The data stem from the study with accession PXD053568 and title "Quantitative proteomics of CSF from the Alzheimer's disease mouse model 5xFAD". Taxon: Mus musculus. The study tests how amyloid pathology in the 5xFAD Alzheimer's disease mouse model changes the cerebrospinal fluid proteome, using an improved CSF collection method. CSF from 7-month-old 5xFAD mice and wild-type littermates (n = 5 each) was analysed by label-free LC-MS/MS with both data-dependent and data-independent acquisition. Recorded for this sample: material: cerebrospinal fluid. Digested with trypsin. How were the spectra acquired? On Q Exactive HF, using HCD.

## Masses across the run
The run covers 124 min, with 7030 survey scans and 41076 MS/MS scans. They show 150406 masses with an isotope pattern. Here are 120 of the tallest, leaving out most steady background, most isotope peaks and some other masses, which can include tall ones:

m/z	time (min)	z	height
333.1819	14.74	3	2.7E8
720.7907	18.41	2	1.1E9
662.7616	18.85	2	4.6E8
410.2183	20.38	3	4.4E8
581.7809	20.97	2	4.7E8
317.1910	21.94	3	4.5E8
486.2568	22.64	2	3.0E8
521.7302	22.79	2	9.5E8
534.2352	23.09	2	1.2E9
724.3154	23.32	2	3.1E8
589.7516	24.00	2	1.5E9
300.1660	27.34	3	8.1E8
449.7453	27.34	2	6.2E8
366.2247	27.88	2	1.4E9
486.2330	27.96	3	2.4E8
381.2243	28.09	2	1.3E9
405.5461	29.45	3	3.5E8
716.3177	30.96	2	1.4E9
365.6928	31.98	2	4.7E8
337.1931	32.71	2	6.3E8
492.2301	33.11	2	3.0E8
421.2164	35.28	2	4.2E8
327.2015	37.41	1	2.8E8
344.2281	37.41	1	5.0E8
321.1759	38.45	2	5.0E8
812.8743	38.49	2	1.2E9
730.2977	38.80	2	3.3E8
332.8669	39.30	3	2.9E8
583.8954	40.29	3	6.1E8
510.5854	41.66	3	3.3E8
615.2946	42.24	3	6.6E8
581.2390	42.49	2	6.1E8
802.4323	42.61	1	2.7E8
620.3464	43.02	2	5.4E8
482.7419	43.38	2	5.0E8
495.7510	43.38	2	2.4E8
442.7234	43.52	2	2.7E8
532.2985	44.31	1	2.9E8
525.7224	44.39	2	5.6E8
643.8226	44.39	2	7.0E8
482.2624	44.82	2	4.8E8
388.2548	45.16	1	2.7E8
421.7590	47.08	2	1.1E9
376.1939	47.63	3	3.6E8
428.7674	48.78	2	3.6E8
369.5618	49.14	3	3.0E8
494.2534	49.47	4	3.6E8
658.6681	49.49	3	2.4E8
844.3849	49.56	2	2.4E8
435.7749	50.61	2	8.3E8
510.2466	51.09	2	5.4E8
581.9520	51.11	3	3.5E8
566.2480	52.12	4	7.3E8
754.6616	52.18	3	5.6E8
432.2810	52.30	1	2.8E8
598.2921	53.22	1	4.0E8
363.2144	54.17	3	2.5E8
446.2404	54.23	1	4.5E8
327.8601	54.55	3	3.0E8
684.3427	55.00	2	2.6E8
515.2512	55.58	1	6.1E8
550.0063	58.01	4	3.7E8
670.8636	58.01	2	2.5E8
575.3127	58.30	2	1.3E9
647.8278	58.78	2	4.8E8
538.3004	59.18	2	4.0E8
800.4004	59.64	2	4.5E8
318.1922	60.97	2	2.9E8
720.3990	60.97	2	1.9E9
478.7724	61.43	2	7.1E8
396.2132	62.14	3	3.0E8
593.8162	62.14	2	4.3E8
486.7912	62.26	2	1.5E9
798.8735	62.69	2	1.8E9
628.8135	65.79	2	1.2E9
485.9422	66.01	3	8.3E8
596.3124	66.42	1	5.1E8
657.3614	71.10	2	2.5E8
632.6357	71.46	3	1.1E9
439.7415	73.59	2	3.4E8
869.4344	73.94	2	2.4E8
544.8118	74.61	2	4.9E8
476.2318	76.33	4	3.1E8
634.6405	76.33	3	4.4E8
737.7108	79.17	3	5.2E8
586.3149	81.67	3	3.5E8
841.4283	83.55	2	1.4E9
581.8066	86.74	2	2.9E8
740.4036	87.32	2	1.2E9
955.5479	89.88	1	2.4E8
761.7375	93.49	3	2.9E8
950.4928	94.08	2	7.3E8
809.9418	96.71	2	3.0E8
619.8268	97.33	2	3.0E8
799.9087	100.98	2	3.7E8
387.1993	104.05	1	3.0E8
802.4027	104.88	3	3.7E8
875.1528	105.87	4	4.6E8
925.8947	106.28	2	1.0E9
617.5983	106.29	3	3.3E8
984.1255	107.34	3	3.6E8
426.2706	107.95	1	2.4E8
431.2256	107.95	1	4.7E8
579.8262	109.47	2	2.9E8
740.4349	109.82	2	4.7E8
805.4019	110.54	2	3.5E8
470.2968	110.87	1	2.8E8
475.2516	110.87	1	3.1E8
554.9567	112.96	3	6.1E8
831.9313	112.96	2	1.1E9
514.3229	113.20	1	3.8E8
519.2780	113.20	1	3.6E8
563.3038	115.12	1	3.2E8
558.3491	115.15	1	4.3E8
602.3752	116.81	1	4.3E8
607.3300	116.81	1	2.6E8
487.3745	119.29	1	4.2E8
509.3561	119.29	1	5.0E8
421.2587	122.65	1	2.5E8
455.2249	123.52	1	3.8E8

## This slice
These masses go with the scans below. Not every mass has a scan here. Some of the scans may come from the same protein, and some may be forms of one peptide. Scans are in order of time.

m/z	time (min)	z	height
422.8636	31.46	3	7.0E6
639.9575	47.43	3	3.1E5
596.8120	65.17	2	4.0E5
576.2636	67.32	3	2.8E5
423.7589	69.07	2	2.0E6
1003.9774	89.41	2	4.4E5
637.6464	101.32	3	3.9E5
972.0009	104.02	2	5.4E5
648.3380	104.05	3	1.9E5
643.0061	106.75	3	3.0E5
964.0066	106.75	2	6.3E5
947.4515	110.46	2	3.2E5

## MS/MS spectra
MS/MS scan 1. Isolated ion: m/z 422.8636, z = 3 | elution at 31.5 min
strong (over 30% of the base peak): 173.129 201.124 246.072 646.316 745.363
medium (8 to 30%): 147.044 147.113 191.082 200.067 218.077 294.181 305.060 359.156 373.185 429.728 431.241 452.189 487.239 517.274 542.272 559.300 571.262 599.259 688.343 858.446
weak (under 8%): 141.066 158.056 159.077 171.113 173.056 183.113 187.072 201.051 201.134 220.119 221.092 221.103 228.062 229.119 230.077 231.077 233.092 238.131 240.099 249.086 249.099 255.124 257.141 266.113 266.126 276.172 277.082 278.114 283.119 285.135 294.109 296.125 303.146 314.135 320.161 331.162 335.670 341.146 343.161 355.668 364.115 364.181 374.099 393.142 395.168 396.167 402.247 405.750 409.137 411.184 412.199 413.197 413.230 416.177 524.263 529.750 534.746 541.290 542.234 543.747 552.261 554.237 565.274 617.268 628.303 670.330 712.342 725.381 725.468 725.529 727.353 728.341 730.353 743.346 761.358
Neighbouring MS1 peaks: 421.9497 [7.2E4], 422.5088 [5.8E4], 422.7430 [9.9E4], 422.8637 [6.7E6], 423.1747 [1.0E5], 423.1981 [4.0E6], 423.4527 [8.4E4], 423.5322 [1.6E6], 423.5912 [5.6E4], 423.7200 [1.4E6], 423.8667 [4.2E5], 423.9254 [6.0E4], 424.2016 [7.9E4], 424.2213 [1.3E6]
Proposed sequence: unknown

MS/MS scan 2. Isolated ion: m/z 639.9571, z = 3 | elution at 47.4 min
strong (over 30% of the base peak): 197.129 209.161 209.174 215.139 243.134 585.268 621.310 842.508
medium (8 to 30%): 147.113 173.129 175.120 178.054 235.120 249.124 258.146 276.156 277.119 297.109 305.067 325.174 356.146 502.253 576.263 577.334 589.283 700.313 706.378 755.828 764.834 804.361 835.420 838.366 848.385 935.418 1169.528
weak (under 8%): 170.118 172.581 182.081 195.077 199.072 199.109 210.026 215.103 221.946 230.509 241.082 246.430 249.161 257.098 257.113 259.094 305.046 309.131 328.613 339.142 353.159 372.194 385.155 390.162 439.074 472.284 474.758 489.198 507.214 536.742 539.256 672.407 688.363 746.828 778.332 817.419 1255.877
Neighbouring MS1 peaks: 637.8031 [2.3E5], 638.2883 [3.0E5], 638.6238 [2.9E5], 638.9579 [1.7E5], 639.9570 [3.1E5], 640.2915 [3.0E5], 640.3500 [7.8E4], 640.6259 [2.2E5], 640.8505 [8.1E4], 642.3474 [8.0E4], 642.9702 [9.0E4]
Proposed sequence: EIFETEPHSC(+57.02)VSPEEK
Confidence in the match: 0.99
Labelled peaks:
ion	m/z
y1	147.11
a2	215.14
PH internal	235.12
EE-H2O internal	241.08
b2	243.13
FE-CO internal	249.12
y2-H2O	258.15
EE internal	259.09
y2	276.16
FE internal	277.12
PEE internal	356.15
b3-H2O	372.19
y4	502.25
y9^2+	536.74
y10-H2O^2+	576.26
y10^2+	585.27
y5	589.28
y12^2+	700.31
y13-H2O^2+	755.83
y13^2+	764.83
y14^2+	838.37
y7	848.39
y8	935.42
y10	1169.53

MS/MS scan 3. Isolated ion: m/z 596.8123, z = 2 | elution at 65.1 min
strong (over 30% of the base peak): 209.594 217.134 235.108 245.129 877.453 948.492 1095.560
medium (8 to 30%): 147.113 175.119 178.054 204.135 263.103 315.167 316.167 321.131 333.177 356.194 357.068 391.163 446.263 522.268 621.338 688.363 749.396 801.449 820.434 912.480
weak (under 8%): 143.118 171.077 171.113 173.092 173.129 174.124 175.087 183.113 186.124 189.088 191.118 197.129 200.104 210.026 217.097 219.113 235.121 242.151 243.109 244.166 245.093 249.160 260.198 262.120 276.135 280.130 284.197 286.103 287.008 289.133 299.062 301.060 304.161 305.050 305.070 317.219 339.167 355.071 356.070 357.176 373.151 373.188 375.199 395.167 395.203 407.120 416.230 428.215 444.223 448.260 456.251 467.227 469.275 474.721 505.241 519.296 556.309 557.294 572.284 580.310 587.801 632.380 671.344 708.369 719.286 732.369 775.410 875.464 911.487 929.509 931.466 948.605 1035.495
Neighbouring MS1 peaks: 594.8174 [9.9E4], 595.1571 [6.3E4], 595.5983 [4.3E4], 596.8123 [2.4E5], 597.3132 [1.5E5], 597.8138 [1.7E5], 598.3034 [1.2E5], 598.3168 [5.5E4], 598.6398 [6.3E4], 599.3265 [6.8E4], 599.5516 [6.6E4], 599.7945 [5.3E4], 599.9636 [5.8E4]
Proposed sequence: PFAGAQVFAER
Confidence in the match: 0.99
Labelled peaks:
ion	m/z
y1	175.12
FA-CO internal	191.12
AQ internal	200.10
a2	217.13
FA internal	219.11
b2	245.13
FAG internal	276.14
y2	304.16
b3	316.17
GAQV internal	356.19
b4	373.19
y3	375.20
a5	416.23
b5	444.22
y4-NH3	505.24
y4	522.27
b6	572.28
parent-H2O^2+	587.80
y5	621.34
y6-NH3	732.37
y6	749.40
y7	820.43
y8	877.45
y9-NH3	931.47
y9	948.49
y10	1095.56

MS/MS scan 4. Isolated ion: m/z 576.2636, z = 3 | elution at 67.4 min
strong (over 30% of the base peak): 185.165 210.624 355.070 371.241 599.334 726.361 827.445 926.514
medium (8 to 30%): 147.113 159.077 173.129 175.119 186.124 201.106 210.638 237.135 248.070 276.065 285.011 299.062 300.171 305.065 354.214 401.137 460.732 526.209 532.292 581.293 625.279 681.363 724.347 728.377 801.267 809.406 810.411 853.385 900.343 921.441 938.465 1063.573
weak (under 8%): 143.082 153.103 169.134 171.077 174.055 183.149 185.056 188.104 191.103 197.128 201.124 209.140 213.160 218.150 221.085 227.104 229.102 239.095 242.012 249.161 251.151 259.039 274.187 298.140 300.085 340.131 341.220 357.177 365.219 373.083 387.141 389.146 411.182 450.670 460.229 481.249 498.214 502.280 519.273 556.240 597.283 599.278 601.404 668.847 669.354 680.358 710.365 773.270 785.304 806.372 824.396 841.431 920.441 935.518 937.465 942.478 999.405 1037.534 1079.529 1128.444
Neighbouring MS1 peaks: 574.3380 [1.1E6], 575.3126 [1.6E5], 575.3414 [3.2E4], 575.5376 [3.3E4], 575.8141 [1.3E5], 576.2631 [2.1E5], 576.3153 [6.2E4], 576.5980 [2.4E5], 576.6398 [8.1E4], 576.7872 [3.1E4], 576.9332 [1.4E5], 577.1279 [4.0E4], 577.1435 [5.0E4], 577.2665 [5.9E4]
Proposed sequence: DC(+57.02)DC(+57.02)LHVVEPMPVR
Confidence in the match: 0.99
Labelled peaks:
ion	m/z
PV-CO internal	169.13
y1	175.12
y3^2+	186.12
PV internal	197.13
PM-CO internal	201.11
HV-CO internal	209.14
EP internal	227.10
PM internal	229.10
HV internal	237.14
a2	248.07
LH internal	251.15
y2	274.19
b2	276.07
y5^2+	300.17
y3-NH3	354.21
y3	371.24
b3-H2O	373.08
DC(+57.02)L internal	389.15
b6^2+	401.14
C(+57.02)LH internal	411.18
b7^2+	450.67
y4	502.28
DC(+57.02)LH internal	526.21
y9^2+	532.29
y5	599.33
y11^2+	668.85
y11^2+ isotope	669.35
y6-H2O	710.37
y12^2+	726.36
y6	728.38
a6	773.27
b6	801.27
y13^2+	806.37
y7-NH3	810.41
y7	827.45
b7	900.34
y8	926.51
b8	999.41
y9	1063.57
b9	1128.44
Probable second peptide in the scan: LVQEVTDFAK/2 at m/z 575.31, with y1 147.11, b2 213.16, y2 218.15, b3 341.22, y3 365.22, y5 581.29, y6 680.36, y7 809.41, y8 937.47

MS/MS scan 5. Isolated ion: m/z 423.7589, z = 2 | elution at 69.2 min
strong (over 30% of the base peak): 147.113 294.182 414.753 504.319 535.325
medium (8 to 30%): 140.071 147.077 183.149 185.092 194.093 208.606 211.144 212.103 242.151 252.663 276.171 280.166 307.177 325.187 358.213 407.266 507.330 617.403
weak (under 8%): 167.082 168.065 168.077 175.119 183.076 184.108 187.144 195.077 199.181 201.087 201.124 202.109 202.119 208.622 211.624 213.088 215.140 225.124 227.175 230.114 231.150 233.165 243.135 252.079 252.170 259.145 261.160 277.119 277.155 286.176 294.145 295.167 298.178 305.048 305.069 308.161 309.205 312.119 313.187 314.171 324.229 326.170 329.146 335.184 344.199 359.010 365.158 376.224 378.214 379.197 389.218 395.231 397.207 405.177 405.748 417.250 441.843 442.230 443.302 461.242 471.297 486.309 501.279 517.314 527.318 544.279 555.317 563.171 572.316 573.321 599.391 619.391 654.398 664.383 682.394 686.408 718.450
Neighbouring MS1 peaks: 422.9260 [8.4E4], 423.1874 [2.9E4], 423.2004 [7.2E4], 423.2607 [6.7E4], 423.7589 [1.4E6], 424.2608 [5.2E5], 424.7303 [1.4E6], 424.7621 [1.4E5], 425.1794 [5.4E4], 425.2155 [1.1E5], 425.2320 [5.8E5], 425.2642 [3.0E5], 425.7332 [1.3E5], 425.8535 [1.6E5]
Proposed sequence: QTLPLFK
Confidence in the match: 0.99
Labelled peaks:
ion	m/z
y1	147.11
LP-CO internal	183.15
TL-CO internal	187.14
a2	202.12
LP internal	211.14
b2-H2O	212.10
b2-NH3	213.09
TL internal	215.14
b2	230.11
LF-CO internal	233.17
y4^2+	252.66
LF internal	261.16
y2-H2O	276.17
y2-NH3	277.16
y2	294.18
y5^2+	309.21
LPL internal	324.23
b3-H2O	325.19
b3-NH3	326.17
PLF internal	358.21
y3	407.27
parent-H2O^2+	414.75
LPLF internal	471.30
y4-H2O	486.31
y4	504.32
b5-H2O	535.33
y5	617.40
b6-H2O	682.39
y6	718.45

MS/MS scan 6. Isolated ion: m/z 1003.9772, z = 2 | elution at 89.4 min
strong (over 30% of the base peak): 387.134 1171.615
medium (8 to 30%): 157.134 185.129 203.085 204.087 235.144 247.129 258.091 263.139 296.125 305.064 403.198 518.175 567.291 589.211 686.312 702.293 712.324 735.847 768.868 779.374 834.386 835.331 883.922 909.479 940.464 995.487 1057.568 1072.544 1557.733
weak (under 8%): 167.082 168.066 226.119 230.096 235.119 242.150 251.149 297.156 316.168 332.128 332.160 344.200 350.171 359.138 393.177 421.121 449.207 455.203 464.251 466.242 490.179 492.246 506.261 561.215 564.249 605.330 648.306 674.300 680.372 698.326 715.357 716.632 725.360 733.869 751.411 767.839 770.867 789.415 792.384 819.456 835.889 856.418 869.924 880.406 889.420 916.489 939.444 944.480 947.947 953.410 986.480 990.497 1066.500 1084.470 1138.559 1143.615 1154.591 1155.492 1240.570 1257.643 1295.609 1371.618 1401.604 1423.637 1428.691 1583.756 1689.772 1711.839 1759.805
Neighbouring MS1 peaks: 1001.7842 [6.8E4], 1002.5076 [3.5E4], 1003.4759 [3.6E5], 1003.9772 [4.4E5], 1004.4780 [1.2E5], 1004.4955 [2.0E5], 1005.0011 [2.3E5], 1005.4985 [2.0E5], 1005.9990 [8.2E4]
Proposed sequence: VYSAALTTHLNPC(+57.02)EMALD isolated at M+1
Confidence in the match: 0.99
Labelled peaks:
ion	m/z
a2	235.14
y2	247.13
b2	263.14
MAL internal	316.17
EMA internal	332.13
b3-H2O	332.16
b3	350.17
PC(+57.02)E internal	387.13
YSAA internal	393.18
b4-H2O	403.20
C(+57.02)EM internal	421.12
y4	449.21
a5	464.25
THLN internal	466.24
b5	492.25
PC(+57.02)EM internal	518.18
PC(+57.02)EMA internal	589.21
b6	605.33
PC(+57.02)EMAL internal	702.29
b14-NH3^2+	770.87
b14^2+	779.37
b8-H2O	789.42
y7	835.33
b15-H2O^2+	835.89
b16^2+	880.41
a9	916.49
b9	944.48
b10	1057.57
a11	1143.62
b11-NH3	1154.59
b11	1171.62
y12	1401.60
b13	1428.69
b14	1557.73
b16	1759.81

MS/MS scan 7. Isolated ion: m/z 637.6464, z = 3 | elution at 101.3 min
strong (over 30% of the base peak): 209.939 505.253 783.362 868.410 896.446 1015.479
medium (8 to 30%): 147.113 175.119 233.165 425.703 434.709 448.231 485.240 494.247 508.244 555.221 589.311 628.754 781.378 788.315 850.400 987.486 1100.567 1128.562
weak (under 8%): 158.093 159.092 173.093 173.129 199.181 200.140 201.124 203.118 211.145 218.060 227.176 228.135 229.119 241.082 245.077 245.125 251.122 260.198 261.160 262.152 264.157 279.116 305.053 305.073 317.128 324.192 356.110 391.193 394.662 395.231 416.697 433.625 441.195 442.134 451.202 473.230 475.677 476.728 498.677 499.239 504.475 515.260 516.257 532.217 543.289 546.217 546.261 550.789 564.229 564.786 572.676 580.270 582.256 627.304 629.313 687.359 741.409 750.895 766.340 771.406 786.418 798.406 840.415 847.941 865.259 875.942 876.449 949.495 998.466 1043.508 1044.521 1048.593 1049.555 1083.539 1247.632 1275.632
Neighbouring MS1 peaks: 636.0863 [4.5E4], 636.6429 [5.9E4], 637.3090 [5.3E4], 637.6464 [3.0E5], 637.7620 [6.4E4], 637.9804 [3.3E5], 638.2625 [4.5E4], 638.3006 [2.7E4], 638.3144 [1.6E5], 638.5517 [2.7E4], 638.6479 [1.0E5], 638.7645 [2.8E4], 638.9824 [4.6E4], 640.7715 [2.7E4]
Proposed sequence: C(+57.02)GVRPGPGSFLFMGWSR
Confidence in the match: 0.99
Labelled peaks:
ion	m/z
y1-NH3	158.09
Imm-W	159.09
y1	175.12
b2	218.06
FL-CO internal	233.17
y2-NH3	245.13
FM-CO internal	251.12
FL internal	261.16
y2	262.15
FM internal	279.12
b3	317.13
b8^2+	391.19
b9-H2O^2+	425.70
b9^2+	434.71
y3	448.23
b4	473.23
b10-H2O^2+	499.24
y4	505.25
b10^2+	508.24
b11^2+	564.79
b6	627.30
b12-H2O^2+	629.31
y6-NH3	766.34
b8	781.38
y6	783.36
a9	840.42
b9-H2O	850.40
b9	868.41
y16^2+	875.94
y16^2+ isotope	876.45
y7	896.45
a10	987.49
b10	1015.48
y8	1043.51
y8 isotope	1044.52
a11	1100.57
b11	1128.56
a12	1247.63
b12	1275.63

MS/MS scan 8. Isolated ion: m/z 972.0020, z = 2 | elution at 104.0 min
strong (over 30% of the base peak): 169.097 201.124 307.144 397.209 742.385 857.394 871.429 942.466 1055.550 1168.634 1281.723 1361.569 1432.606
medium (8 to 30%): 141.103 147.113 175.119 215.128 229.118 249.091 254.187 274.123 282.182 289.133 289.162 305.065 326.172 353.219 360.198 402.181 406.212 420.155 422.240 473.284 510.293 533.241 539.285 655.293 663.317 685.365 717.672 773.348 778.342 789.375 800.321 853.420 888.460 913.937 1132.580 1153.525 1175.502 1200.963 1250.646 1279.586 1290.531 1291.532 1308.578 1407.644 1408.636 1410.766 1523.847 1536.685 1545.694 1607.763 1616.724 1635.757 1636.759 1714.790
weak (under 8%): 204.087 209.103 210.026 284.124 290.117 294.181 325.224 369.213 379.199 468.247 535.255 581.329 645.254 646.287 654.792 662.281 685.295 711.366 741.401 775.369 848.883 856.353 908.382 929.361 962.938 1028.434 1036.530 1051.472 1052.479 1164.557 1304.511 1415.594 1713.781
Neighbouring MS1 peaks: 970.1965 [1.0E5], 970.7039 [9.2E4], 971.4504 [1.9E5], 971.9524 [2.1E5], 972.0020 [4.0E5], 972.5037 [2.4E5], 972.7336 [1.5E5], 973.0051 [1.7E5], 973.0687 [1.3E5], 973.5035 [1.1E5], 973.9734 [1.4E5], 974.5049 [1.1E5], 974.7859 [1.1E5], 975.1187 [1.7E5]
Proposed sequence: M(+15.99)TGNLELLLAEGPDLAGGR
Confidence in the match: 0.99
Labelled peaks:
ion	m/z
y1	175.12
b2	249.09
EGP internal	284.12
y3	289.16
PDL internal	326.17
y4	360.20
PDLA internal	397.21
b4	420.16
y5	473.28
b5	533.24
b6-NH3	645.25
b6	662.28
y7	685.37
b7-CH4SO	711.37
y8	742.39
b7	775.37
y9-H2O	853.42
y9	871.43
y10	942.47
y11	1055.55
y12	1168.63
y13	1281.72
y14	1410.77
y15	1523.85

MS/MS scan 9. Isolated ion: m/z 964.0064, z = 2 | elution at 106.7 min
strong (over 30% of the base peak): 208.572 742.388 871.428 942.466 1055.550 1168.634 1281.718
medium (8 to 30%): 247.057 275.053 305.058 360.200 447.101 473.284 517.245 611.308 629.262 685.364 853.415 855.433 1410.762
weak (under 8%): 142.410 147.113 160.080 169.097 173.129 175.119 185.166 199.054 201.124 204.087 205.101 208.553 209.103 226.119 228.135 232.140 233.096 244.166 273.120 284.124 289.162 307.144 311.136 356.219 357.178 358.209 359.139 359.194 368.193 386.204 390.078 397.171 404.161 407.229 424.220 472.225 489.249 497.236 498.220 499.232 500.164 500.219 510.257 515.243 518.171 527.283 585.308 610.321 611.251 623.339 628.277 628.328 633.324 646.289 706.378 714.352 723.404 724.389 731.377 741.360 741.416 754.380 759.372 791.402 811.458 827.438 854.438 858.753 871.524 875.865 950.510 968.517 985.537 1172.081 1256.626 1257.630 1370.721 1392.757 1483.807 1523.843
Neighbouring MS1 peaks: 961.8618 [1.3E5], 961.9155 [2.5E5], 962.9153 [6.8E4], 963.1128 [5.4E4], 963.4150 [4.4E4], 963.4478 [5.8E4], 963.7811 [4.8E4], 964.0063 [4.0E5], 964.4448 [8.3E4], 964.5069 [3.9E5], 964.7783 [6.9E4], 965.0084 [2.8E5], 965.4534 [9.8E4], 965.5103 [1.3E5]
Relative to scan 8, the neutral mass is about 15.99 Da lighter. Recurring here: scan 8's y8, y9, y10, y11, y12, y13, y14 and y15. Shifted by that mass: scan 8's b2 to 233.10, b4 to 404.16, b5 to 517.25, b6 to 646.29, b7 to 759.37.
Proposed sequence: MTGNLELLLAEGPDLAGGR
Confidence in the match: 0.99
Labelled peaks:
ion	m/z
y1	175.12
a2	205.10
NL internal	228.14
y2	232.14
b2	233.10
TGN internal	273.12
EGP internal	284.12
y3	289.16
LEL internal	356.22
NLE internal	357.18
y4	360.20
TGNL internal	386.20
b4	404.16
y5	473.28
a5	489.25
b5-H2O	499.23
b5-NH3	500.22
b5	517.25
b6-H2O	628.28
b6-NH3	629.26
b6	646.29
y7	685.36
a7	731.38
b7-H2O	741.36
y8	742.39
b7	759.37
y9-H2O	853.42
b8-H2O	854.44
b8-NH3	855.43
y9	871.43
y10	942.47
b9-NH3	968.52
b9	985.54
y11	1055.55
y12	1168.63
y13	1281.72
y14-H2O	1392.76
y14	1410.76
y15	1523.84

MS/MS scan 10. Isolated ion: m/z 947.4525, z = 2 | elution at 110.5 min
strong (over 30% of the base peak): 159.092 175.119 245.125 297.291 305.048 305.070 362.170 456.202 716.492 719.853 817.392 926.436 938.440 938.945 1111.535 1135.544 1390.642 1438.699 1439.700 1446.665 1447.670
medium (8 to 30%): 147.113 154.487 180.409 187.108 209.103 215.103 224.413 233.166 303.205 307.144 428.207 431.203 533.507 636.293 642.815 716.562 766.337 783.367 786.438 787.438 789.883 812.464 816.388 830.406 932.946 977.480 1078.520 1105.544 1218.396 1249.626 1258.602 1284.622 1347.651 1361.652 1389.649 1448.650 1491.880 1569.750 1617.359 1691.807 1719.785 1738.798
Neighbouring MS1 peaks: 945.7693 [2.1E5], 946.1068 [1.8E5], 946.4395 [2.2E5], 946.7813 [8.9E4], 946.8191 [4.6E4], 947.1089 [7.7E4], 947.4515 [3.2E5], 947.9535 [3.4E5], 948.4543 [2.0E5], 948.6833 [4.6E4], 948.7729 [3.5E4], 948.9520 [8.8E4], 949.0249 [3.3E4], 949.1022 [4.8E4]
Proposed sequence: C(+39.99)GVRPGPGSFLFMGWSR
Confidence in the match: 0.35
Labelled peaks:
ion	m/z
Imm-W	159.09
y1	175.12
y2-NH3	245.13
a4	428.21
y3-NH3	431.20
b4	456.20
y5	636.29
y11^2+	642.82
y13^2+	719.85
y6-NH3	766.34
y6	783.37
parent-H2O^2+	938.44
parent-NH3^2+	938.95
b11	1111.54
b12	1258.60
y11	1284.62
a13	1361.65
b13	1389.65
b13 isotope	1390.64
y13	1438.70
y13 isotope	1439.70
b14	1446.67
b14 isotope	1447.67
b16	1719.79

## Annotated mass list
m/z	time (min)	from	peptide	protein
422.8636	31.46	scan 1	unknown	-
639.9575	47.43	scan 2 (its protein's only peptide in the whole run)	EIFETEPHSC(+57.02)VSPEEK	Ccer2 (rests on one peptide)
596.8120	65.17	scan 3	PFAGAQVFAER	Metrn
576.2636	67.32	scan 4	DC(+57.02)DC(+57.02)LHVVEPMPVR	Tmem9b
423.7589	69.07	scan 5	QTLPLFK	Metrn
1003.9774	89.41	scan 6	VYSAALTTHLNPC(+57.02)EMALD isolated at M+1	Metrn
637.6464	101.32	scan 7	C(+57.02)GVRPGPGSFLFMGWSR	Metrn
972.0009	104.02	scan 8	M(+15.99)TGNLELLLAEGPDLAGGR	Metrn
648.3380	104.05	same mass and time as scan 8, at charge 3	M(+15.99)TGNLELLLAEGPDLAGGR	Metrn
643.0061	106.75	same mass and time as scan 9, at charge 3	MTGNLELLLAEGPDLAGGR	Metrn
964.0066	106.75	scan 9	MTGNLELLLAEGPDLAGGR	Metrn
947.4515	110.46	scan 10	C(+39.99)GVRPGPGSFLFMGWSR (only a guess)	Metrn, if the peptide is right

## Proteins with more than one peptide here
- Scans 3, 5, 6, 7, 8 and 9: 5 peptides of Meteorin (Metrn, Q8C1Q4). These scans cover residues 86-115, 216-222, 240-256 and 274-291 of its 291 residues. Scan 10 may belong here too.